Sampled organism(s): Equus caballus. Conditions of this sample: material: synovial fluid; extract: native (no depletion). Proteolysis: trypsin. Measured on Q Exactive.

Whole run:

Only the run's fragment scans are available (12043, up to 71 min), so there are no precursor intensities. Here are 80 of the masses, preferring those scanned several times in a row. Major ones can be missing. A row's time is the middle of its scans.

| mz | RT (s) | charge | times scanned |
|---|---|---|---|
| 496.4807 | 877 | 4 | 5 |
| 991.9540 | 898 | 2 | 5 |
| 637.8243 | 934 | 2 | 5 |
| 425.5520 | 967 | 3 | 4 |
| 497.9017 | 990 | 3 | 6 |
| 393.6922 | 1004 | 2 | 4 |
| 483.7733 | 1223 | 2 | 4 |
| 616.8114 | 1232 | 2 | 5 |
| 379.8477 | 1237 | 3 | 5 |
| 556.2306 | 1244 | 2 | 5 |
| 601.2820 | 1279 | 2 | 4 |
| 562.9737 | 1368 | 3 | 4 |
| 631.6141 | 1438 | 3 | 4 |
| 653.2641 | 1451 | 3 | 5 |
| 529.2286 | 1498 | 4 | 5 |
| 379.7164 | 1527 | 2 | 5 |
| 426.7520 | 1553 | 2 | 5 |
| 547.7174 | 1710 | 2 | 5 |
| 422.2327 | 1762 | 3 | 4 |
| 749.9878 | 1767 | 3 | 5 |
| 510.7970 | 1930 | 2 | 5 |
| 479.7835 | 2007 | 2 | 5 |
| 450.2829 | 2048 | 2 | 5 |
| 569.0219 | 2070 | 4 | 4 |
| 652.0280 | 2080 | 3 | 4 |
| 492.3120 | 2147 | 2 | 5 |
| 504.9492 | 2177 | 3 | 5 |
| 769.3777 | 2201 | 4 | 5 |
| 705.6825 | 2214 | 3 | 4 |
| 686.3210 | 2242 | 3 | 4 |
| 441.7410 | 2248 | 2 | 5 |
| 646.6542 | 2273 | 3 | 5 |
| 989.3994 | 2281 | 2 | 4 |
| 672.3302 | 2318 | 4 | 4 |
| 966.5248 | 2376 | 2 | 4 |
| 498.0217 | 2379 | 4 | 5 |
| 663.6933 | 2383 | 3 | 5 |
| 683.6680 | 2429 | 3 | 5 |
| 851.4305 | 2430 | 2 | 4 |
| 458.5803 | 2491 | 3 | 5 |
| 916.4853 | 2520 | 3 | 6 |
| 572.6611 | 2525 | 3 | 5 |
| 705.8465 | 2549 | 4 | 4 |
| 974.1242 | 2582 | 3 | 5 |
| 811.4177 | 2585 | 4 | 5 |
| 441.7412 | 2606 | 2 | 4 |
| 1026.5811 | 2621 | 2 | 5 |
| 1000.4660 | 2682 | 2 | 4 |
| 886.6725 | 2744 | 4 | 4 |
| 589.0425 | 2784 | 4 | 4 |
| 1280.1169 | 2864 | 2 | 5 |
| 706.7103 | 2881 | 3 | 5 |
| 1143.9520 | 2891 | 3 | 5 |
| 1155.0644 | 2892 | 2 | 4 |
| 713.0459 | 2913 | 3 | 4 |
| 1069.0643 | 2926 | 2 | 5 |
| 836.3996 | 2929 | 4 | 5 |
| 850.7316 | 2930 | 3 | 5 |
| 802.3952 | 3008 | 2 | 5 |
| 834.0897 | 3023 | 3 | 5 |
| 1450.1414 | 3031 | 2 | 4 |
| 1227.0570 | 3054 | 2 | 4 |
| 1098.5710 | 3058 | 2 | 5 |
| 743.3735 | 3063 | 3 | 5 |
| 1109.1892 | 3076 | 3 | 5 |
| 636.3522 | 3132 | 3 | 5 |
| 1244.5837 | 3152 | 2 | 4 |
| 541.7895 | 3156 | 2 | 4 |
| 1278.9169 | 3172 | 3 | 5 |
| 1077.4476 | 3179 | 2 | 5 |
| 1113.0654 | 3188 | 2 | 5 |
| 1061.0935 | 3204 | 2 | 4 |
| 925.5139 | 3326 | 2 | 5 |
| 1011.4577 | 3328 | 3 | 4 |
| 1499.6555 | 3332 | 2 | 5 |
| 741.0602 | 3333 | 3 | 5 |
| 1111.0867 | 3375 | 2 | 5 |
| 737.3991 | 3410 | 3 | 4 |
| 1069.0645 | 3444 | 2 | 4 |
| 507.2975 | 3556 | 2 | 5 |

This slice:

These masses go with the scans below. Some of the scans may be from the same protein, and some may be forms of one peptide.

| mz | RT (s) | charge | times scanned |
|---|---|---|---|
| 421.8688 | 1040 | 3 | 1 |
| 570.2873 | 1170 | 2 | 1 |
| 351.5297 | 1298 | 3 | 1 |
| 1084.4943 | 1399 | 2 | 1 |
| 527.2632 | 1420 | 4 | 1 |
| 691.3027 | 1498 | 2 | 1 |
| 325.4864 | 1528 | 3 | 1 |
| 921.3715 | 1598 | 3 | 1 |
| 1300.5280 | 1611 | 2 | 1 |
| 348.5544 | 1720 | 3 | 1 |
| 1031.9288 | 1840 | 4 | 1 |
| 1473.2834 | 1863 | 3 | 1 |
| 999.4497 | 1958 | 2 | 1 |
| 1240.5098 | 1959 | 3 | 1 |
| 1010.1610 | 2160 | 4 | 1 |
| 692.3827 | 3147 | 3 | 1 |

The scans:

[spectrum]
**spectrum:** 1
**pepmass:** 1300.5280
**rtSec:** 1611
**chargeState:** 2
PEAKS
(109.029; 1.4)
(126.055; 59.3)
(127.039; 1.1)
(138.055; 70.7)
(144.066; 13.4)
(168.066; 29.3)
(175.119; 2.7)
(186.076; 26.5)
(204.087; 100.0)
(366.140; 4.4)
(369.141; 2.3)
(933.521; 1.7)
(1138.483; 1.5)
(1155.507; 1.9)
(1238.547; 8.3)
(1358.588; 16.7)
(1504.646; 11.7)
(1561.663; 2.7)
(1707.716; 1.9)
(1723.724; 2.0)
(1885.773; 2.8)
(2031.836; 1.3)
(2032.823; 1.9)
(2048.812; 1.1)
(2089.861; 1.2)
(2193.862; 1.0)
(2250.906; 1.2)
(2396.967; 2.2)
Identified fragments: no assignments
Candidates: no confident match

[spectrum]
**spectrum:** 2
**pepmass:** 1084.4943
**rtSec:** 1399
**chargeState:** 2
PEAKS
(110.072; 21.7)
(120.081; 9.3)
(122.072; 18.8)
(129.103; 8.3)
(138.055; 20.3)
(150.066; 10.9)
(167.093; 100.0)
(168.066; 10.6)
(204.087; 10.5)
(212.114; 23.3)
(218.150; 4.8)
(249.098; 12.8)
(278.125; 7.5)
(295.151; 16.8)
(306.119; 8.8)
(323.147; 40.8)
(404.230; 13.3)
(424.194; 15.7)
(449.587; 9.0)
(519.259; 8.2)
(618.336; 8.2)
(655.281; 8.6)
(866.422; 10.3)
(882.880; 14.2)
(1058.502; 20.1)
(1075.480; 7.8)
Identified fragments: 218.150 y2+ +AK; 404.230 y3+ +W; 519.259 y4+ +D; 1058.502 y9+; 323.147 b2+ +H[Carbamidomethyl]Q; 424.194 b3+ +T; 882.880 b15++; 129.103 y1-H2O+; 306.119 b2-NH3+; 167.093 a1+; 295.151 a2+; 1075.480 parent-H2O++; 110.072 imm(H)
Candidates:
#1 H[Carbamidomethyl]QTVEQNTDGRNPDDWAK: 20%
#2 [Carbamidomethyl]-HQTVEQNTDGRNPDDWAK: 15%
The peaks do not settle the modification site.
Source protein: Serotransferrin (TF, P27425), if the peptide is right

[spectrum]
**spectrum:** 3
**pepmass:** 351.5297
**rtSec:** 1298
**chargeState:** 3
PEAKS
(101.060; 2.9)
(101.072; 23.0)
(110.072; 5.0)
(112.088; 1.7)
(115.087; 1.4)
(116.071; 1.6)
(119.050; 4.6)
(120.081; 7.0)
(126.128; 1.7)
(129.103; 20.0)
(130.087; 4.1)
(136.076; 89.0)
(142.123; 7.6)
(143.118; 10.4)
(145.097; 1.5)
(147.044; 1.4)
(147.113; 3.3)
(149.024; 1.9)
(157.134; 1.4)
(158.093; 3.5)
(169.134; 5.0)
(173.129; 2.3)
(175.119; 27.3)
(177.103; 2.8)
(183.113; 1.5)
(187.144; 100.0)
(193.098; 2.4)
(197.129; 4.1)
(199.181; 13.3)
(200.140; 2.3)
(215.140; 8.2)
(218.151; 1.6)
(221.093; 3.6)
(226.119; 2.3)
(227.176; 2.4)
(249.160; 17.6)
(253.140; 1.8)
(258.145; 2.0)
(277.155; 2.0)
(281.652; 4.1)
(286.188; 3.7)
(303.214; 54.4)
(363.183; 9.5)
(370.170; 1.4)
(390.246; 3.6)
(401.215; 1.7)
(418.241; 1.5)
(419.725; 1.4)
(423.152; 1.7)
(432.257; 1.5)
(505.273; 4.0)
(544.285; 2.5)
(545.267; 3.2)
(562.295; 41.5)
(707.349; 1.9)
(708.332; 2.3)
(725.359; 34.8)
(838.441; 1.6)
Identified fragments: 175.119 y1+ +R; 562.295 y5+; 281.652 y5++; 725.359 y6+ +Y; 363.183 y6++; 838.441 y7+ +I; 419.725 y7++; 215.140 b2+ +TL; 158.093 y1-NH3+; 544.285 y5-H2O+; 545.267 y5-NH3+; 707.349 y6-H2O+; 708.332 y6-NH3+; 197.129 b2-H2O+; 187.144 a2+; 199.181 internal-LI-CO; 227.176 internal-LI; 249.160 internal-IY-CO; 277.155 internal-IY; 112.088 imm(R-NH3); 136.076 imm(Y)
Candidates:
#1 TLIYATNTR: 90%
Source protein: Immunoglobulin V-set domain-containing protein (A0A5F5PZ33)

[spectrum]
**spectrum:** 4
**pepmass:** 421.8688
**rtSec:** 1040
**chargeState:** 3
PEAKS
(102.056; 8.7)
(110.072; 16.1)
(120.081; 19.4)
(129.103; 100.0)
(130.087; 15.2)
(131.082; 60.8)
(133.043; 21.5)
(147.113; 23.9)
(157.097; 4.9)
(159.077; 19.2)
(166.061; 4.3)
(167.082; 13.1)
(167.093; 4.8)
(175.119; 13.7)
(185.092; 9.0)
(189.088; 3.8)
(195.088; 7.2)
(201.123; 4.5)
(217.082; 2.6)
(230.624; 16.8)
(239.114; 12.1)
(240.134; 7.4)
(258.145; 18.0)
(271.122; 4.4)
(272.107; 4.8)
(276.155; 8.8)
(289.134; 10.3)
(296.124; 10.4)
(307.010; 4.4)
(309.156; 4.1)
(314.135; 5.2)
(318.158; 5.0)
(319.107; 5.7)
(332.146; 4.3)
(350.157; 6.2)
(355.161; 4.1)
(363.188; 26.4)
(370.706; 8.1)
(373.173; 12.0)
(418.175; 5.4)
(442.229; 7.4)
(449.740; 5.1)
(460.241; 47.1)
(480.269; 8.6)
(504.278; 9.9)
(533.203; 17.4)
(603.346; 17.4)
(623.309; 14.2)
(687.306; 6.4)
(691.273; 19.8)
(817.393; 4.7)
Identified fragments: 147.113 y1+ +K; 276.155 y2+ +E; 363.188 y3+ +S; 460.241 y4+ +P; 230.624 y4++; 817.393 y7+ +EDI; 159.077 b2+ +SA; 319.107 b3+ +C[Carbamidomethyl]; 691.273 b6+ +KED; 129.103 y1-H2O+; 130.087 y1-NH3+; 258.145 y2-H2O+; 442.229 y4-H2O+; 131.082 a2+; 296.124 internal-PSE-H2O; 314.135 internal-PSE; 355.161 internal-KED-H2O; 373.173 internal-KED; 418.175 internal-C[Carbamidomethyl]KE; 533.203 internal-C[Carbamidomethyl]KED; 102.056 imm(E); 133.043 imm(C(cam))
Candidates:
#1 SAC[Carbamidomethyl]KEDIPSEK: 99%
Source protein: Astrocytic phosphoprotein PEA-15 (PEA15, A0A9L0RI25)

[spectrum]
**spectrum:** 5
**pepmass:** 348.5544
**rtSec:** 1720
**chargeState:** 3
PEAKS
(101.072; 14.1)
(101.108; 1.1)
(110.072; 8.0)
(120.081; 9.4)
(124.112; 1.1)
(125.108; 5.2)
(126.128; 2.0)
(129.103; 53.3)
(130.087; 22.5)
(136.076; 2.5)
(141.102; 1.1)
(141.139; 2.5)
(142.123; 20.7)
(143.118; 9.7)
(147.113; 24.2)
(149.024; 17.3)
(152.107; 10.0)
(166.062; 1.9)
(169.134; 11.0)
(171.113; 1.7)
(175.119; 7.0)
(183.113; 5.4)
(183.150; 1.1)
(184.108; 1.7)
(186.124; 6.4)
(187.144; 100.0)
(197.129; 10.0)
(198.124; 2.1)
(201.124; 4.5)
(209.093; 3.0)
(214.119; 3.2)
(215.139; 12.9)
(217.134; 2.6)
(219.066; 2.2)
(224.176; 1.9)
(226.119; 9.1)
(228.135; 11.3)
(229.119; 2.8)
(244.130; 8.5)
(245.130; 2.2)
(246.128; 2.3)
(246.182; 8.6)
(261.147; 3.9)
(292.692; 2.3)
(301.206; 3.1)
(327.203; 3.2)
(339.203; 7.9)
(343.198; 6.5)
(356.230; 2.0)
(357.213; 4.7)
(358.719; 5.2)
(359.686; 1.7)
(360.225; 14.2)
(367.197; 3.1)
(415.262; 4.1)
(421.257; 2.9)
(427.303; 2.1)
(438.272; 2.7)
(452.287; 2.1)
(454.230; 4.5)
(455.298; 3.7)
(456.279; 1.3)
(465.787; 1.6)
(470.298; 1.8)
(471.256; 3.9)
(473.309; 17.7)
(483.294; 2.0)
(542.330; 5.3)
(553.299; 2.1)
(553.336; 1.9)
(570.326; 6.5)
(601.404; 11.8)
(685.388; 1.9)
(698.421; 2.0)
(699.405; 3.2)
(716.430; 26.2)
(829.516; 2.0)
Identified fragments: 147.113 y1+ +K; 246.182 y2+ +V; 360.225 y3+ +N; 473.309 y4+ +L; 601.404 y5+ +K; 301.206 y5++; 716.430 y6+ +D; 358.719 y6++; 829.516 y7+ +L; 415.262 y7++; 465.787 y8++ +T; 215.139 b2+ +LT; 129.103 y1-H2O+; 130.087 y1-NH3+; 343.198 y3-NH3+; 455.298 y4-H2O+; 456.279 y4-NH3+; 292.692 y5-NH3++; 698.421 y6-H2O+; 699.405 y6-NH3+; 197.129 b2-H2O+; 553.336 b5-H2O+; 187.144 a2+; 186.124 internal-NV-CO; 201.124 internal-LD-CO; 214.119 internal-NV; 228.135 internal-LN; 229.119 internal-LD; 244.130 internal-DK; 327.203 internal-LNV; 356.230 internal-KLN; 357.213 internal-LDK; 470.298 internal-LDKL; 471.256 internal-DKLN; 101.108 imm(K)
Candidates:
#1 LTLDKLNVK: 99%
Source protein: Phosphoglycerate kinase 1 (PGK1, P00559)

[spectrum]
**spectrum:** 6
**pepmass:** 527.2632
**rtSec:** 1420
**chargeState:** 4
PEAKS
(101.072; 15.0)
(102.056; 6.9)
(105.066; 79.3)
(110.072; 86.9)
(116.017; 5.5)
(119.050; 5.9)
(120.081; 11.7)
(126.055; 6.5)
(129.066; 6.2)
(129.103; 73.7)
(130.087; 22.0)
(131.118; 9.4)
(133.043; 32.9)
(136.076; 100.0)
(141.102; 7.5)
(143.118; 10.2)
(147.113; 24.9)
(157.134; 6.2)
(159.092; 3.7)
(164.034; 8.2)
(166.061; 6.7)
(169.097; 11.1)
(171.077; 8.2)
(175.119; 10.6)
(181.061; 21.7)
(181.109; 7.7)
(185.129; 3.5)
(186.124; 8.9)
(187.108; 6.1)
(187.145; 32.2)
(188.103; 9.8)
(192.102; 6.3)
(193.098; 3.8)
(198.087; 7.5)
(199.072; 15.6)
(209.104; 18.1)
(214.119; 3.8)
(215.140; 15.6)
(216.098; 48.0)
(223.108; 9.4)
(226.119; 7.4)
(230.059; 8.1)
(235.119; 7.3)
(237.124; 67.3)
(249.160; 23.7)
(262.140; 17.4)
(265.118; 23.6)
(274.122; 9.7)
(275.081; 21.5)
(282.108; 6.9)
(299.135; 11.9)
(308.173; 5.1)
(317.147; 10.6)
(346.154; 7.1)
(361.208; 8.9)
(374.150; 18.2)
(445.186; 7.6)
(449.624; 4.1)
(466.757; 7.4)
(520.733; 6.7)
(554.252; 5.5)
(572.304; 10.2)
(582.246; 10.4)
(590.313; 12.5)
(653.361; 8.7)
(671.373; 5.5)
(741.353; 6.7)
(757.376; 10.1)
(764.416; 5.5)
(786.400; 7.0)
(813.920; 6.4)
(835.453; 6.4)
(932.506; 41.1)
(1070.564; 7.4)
Identified fragments: 147.113 y1+ +K; 262.140 y2+ +D; 361.208 y3+ +V; 181.109 y3++; 764.416 y7+; 835.453 y8+ +A; 932.506 y9+ +P; 466.757 y9++; 757.376 y14++; 813.920 y15++ +I; 216.098 b2+ +SQ; 317.147 b3+ +T; 129.103 y1-H2O+; 130.087 y1-NH3+; 198.087 b2-H2O+; 199.072 b2-NH3+; 299.135 b3-H2O+; 188.103 a2+; 308.173 internal-VAH; 374.150 internal-C[Carbamidomethyl]NV; 445.186 internal-C[Carbamidomethyl]NVA; 572.304 internal-PASSTK; 101.072 imm(Q); 110.072 imm(H); 133.043 imm(C(cam)); 136.076 imm(Y)
Candidates:
#1 SQTYIC[Carbamidomethyl]NVAHPASSTKVDK: 99%
Source protein: Immunoglobulin heavy constant mu (IGHM, A0A5F5PLA4)

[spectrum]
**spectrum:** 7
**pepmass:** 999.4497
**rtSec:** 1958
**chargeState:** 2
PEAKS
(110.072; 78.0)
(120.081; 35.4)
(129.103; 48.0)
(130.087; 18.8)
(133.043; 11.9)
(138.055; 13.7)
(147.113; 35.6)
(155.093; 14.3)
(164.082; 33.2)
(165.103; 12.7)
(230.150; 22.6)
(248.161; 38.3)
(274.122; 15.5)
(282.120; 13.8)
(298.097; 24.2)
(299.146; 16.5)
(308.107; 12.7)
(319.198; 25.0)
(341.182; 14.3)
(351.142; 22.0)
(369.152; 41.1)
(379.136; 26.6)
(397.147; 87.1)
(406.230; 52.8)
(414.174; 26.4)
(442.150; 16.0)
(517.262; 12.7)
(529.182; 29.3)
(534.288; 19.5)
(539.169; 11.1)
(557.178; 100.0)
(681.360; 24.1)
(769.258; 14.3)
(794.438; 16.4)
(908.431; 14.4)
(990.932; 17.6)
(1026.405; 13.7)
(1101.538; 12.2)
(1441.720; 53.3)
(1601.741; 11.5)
Identified fragments: 147.113 y1+ +K; 248.161 y2+ +T; 319.198 y3+ +A; 406.230 y4+ +S; 534.288 y5+ +Q; 681.360 y6+ +F; 794.438 y7+ +L; 1101.538 y9+ +FC[Carbamidomethyl]; 1441.720 y12+ +PDK; 1601.741 y13+ +C[Carbamidomethyl]; 397.147 b4+; 557.178 b5+ +C[Carbamidomethyl]; 769.258 b7+ +PD; 129.103 y1-H2O+; 130.087 y1-NH3+; 230.150 y2-H2O+; 517.262 y5-NH3+; 379.136 b4-H2O+; 539.169 b5-H2O+; 1026.405 b9-H2O+; 369.152 a4+; 529.182 a5+; 990.932 parent-NH3++; 274.122 internal-C[Carbamidomethyl]L; 282.120 internal-GSH; 298.097 internal-HC[Carbamidomethyl]; 308.107 internal-FC[Carbamidomethyl]; 341.182 internal-PDK; 442.150 internal-GSHC[Carbamidomethyl]; 110.072 imm(H); 120.081 imm(F); 133.043 imm(C(cam))
Candidates:
#1 N[Deamidated]GSHC[Carbamidomethyl]PDKFC[Carbamidomethyl]LFQSATK: 98%
Source protein: Serotransferrin (TF, P27425)

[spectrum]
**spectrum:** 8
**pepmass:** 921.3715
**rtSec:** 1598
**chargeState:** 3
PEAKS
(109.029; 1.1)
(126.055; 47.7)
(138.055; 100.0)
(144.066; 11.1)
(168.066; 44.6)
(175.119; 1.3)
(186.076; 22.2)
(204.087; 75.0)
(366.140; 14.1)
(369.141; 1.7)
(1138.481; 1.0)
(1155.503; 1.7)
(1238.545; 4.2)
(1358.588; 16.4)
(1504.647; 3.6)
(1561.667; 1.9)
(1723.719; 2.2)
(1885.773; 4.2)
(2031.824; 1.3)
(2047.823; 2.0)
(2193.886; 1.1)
Identified fragments: no assignments
Candidates: no confident match

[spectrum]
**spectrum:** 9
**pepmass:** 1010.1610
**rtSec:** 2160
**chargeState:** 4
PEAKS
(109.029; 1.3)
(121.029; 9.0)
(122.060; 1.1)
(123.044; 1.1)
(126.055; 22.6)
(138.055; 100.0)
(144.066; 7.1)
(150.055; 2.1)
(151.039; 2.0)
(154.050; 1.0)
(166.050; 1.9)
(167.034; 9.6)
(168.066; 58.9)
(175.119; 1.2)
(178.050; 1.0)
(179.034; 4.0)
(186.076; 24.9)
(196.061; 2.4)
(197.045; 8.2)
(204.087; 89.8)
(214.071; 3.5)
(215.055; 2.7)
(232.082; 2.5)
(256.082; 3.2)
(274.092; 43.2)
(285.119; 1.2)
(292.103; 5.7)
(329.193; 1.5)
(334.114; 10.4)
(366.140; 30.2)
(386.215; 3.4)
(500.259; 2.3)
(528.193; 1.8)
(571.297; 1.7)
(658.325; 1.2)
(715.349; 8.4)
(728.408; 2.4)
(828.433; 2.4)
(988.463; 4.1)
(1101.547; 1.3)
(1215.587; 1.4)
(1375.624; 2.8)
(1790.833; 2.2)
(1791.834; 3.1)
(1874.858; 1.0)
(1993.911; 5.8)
Identified fragments: no assignments
Candidates: unassigned

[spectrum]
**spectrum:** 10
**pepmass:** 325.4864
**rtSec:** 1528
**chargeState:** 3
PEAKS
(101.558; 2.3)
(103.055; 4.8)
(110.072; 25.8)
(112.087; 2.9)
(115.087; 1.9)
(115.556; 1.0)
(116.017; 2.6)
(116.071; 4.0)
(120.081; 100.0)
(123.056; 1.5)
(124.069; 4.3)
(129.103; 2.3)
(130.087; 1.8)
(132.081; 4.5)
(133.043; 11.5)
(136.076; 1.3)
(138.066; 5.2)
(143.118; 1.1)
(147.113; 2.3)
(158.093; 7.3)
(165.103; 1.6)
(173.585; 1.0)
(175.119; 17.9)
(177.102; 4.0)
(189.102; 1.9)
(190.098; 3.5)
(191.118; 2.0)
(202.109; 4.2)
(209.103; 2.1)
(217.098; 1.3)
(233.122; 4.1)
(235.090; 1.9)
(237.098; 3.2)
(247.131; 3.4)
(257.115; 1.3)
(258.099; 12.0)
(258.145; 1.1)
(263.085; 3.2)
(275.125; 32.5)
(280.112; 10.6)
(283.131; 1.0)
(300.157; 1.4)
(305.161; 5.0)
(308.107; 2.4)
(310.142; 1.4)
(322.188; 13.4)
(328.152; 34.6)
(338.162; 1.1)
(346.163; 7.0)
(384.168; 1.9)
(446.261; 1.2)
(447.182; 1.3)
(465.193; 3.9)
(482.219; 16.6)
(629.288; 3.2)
Identified fragments: 175.119 y1+ +R; 322.188 y2+ +F; 482.219 y3+ +C[Carbamidomethyl]; 629.288 y4+ +F; 275.125 b2+ +HH; 138.066 b2++; 346.163 b3+ +A; 173.585 b3++; 158.093 y1-NH3+; 305.161 y2-NH3+; 465.193 y3-NH3+; 257.115 b2-H2O+; 328.152 b3-H2O+; 247.131 a2+; 209.103 internal-HA; 280.112 internal-FC[Carbamidomethyl]-CO; 308.107 internal-FC[Carbamidomethyl]; 110.072 imm(H); 112.087 imm(R-NH3); 120.081 imm(F); 133.043 imm(C(cam))
Candidates:
#1 HHAFC[Carbamidomethyl]FR: 98%
Source protein: Aggrecan core protein (ACAN, F7C3C6)

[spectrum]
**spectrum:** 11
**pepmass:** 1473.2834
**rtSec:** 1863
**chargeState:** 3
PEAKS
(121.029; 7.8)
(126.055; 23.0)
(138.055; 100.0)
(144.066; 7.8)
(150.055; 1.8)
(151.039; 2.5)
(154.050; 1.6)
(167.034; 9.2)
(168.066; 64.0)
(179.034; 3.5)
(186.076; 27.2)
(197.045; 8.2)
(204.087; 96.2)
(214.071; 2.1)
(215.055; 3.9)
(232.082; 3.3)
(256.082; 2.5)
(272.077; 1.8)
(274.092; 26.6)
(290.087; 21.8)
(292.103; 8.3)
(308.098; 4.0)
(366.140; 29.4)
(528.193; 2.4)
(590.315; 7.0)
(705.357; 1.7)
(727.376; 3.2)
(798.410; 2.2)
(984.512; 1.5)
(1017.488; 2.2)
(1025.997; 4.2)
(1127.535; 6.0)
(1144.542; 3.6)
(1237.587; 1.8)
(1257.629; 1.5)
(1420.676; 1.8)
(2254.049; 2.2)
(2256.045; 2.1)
Identified fragments: 590.315 y6+; 727.376 y7+ +H; 798.410 y8+ +A; 984.512 y10+ +SV; 1144.542 y11+ +C[Carbamidomethyl]; 1257.629 y12+ +I; 1420.676 y13+ +Y; 138.055 HexNAc fragment; 144.066 HexNAc fragment; 168.066 HexNAc-2H2O; 186.076 HexNAc-H2O; 204.087 HexNAc; 274.092 NeuAc-H2O; 292.103 NeuAc; 366.140 HexHexNAc; 528.193 Hex2HexNAc; 1025.997 Y0++; 2254.049 Y1+
Candidates:
#1 SSLNQTYIC[Carbamidomethyl]SVAHPASSTK carrying about 2367 Da of N-glycan of unsettled composition: 90%
Source protein: Immunoglobulin heavy constant mu (IGHM, H9GZQ9)

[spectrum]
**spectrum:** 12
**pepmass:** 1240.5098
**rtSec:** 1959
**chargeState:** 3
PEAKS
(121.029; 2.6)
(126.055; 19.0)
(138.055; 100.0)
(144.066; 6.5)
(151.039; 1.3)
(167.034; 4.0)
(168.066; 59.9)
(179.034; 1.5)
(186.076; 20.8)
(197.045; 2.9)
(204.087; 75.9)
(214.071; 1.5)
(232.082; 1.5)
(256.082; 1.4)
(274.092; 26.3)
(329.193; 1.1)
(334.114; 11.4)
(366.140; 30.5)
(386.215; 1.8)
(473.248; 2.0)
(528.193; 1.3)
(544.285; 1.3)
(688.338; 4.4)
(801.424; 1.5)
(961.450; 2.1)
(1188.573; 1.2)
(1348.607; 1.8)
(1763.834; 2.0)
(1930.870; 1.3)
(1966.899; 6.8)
Identified fragments: 329.193 y3+ +PGR; 386.215 y4+ +G; 473.248 y5+ +S; 544.285 y6+ +A; 688.338 y8+ +GS; 801.424 y9+ +I; 961.450 y10+ +C[Carbamidomethyl]; 1188.573 y12+ +NL; 1348.607 y13+ +C[Carbamidomethyl]; 138.055 HexNAc fragment; 144.066 HexNAc fragment; 168.066 HexNAc-2H2O; 186.076 HexNAc-H2O; 204.087 HexNAc; 274.092 NeuAc-H2O; 366.140 HexHexNAc; 528.193 Hex2HexNAc; 1763.834 Y0+; 1966.899 Y1+
Candidates:
#1 NSTLC[Carbamidomethyl]NLC[Carbamidomethyl]IGSASGPGR plus an N-glycan near 1955 Da; its composition is open, taking the precursor as the M+1 isotope peak: 90%
Source protein: Serotransferrin (TF, P27425)

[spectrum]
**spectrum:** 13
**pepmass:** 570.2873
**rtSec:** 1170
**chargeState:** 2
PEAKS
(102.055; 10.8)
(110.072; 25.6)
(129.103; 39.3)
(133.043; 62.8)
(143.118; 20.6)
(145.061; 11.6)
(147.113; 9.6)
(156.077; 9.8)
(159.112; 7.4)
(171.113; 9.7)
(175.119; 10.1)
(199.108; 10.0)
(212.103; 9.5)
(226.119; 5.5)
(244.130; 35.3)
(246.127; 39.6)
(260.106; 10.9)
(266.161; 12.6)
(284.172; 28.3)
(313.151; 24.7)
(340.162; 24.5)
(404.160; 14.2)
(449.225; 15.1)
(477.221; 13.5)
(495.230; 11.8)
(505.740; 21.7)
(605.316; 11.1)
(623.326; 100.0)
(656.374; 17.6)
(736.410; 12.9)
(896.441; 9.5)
Identified fragments: 147.113 y1+ +K; 284.172 y2+ +H; 623.326 y5+ +PNQ; 736.410 y6+ +I; 896.441 y7+ +C[Carbamidomethyl]; 145.061 b2+ +SG; 244.130 b3+ +V; 404.160 b4+ +C[Carbamidomethyl]; 129.103 y1-H2O+; 266.161 y2-H2O+; 226.119 b3-H2O+; 340.162 internal-PNQ; 477.221 internal-PNQH; 110.072 imm(H); 133.043 imm(C(cam))
Candidates:
#1 SGVC[Carbamidomethyl]IPNQHK: 99%
Source protein: Complement factor I (CFI, A0A9L0RE17)

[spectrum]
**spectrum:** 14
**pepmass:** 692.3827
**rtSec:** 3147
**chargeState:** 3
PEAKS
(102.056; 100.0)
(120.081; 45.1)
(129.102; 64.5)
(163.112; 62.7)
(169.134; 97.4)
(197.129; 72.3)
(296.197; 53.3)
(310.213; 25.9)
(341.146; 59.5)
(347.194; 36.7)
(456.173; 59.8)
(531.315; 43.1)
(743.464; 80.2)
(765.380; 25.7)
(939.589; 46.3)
Identified fragments: 347.194 y3+ +AEK; 531.315 y5+ +AL; 743.464 y7+ +VL; 939.589 y9+ +PV; 456.173 b4+; 765.380 b7+ +PVL; 129.102 y1-H2O+; 296.197 internal-PVV; 310.213 internal-PVL; 341.146 internal-PNE; 102.056 imm(E)
Candidates:
#1 DPNEPVLLEEPVVLALAEK: 90%
Source protein: Aldo-keto reductase family 1 member A1 (AKR1A1, K9K2L1)

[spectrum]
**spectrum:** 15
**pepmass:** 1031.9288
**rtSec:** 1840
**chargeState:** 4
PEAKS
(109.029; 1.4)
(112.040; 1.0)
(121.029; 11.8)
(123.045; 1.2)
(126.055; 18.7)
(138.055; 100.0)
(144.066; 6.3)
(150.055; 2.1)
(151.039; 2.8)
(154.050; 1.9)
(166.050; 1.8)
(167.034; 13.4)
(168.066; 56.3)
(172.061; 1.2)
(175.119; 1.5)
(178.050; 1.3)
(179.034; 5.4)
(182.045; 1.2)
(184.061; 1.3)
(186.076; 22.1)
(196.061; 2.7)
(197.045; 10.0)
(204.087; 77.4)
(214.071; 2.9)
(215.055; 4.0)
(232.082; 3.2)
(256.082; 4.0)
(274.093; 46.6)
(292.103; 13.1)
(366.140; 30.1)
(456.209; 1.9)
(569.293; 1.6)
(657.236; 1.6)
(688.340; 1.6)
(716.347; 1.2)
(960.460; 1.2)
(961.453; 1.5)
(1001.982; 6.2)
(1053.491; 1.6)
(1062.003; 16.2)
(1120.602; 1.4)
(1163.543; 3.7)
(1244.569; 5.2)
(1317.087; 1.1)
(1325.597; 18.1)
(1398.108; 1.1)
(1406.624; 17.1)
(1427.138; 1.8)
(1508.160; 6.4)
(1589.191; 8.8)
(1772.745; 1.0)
Identified fragments: no assignments
Candidates: no peptide assigned

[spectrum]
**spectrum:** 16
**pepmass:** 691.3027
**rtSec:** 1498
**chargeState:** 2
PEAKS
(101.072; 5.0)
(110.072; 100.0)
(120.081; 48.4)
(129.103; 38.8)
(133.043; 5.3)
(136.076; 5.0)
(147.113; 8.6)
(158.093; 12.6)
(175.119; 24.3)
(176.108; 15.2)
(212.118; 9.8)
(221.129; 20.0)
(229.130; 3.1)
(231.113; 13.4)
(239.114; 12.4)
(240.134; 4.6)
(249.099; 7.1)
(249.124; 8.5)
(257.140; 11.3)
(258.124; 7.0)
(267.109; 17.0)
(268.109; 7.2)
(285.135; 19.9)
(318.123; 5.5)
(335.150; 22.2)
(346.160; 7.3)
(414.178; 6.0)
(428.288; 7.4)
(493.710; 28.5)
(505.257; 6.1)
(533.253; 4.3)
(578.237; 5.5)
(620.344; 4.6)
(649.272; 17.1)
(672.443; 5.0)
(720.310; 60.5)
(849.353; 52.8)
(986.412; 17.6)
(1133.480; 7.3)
Identified fragments: 175.119 y1+ +R; 335.150 y2+ +C[Carbamidomethyl]; 578.237 y4+ +NE; 649.272 y5+ +A; 720.310 y6+ +A; 849.353 y7+ +E; 986.412 y8+ +H; 493.710 y8++; 1133.480 y9+ +F; 249.124 b2+ +FT; 533.253 b4+ +FH; 158.093 y1-NH3+; 318.123 y2-NH3+; 231.113 b2-H2O+; 221.129 a2+; 505.257 a4+; 239.114 internal-HE-CO; 249.099 internal-HE-H2O; 257.140 internal-FH-CO; 267.109 internal-HE; 285.135 internal-FH; 414.178 internal-FHE; 110.072 imm(H); 120.081 imm(F); 133.043 imm(C(cam))
Candidates:
#1 FTFHEAANEC[Carbamidomethyl]R: 99%
Source protein: Aggrecan core protein (ACAN, F7C3C6)

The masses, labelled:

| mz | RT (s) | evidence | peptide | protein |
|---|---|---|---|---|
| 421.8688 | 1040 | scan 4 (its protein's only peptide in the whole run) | SAC[Carbamidomethyl]KEDIPSEK | PEA15 (rests on one peptide) |
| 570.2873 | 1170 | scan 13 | SGVC[Carbamidomethyl]IPNQHK | CFI |
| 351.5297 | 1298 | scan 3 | TLIYATNTR | Immunoglobulin V-set domain-containing protein (A0A5F5PZ33) |
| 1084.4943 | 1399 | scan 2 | H[Carbamidomethyl]QTVEQNTDGRNPDDWAK (only a guess) | TF, if the peptide is right |
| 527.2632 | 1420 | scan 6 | SQTYIC[Carbamidomethyl]NVAHPASSTKVDK | IGHM |
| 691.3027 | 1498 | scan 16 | FTFHEAANEC[Carbamidomethyl]R | ACAN |
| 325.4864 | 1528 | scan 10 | HHAFC[Carbamidomethyl]FR | ACAN |
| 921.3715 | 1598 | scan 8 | unknown | - |
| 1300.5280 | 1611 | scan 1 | unknown | - |
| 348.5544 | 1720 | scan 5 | LTLDKLNVK | PGK1 |
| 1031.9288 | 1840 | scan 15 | unknown | - |
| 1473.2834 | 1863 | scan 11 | SSLNQTYIC[Carbamidomethyl]SVAHPASSTK plus an N-glycan near 2367 Da; its composition is open | IGHM |
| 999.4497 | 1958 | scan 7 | N[Deamidated]GSHC[Carbamidomethyl]PDKFC[Carbamidomethyl]LFQSATK | TF |
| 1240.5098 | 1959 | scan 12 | NSTLC[Carbamidomethyl]NLC[Carbamidomethyl]IGSASGPGR carrying about 1955 Da of N-glycan of unsettled composition, taking the precursor as the M+1 isotope peak | TF |
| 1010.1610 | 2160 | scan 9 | unknown | - |
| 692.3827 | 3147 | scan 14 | DPNEPVLLEEPVVLALAEK | AKR1A1 |

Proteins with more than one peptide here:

- Scans 7 and 12: 2 peptides of Serotransferrin (TF, P27425). These scans cover residues 515-531 and 638-654 of its 706 residues. Scan 2 may belong here too.
- Scans 10 and 16: 2 peptides of Aggrecan core protein (ACAN, F7C3C6). These scans cover residues 264-274 and 675-681 of its 2665 residues.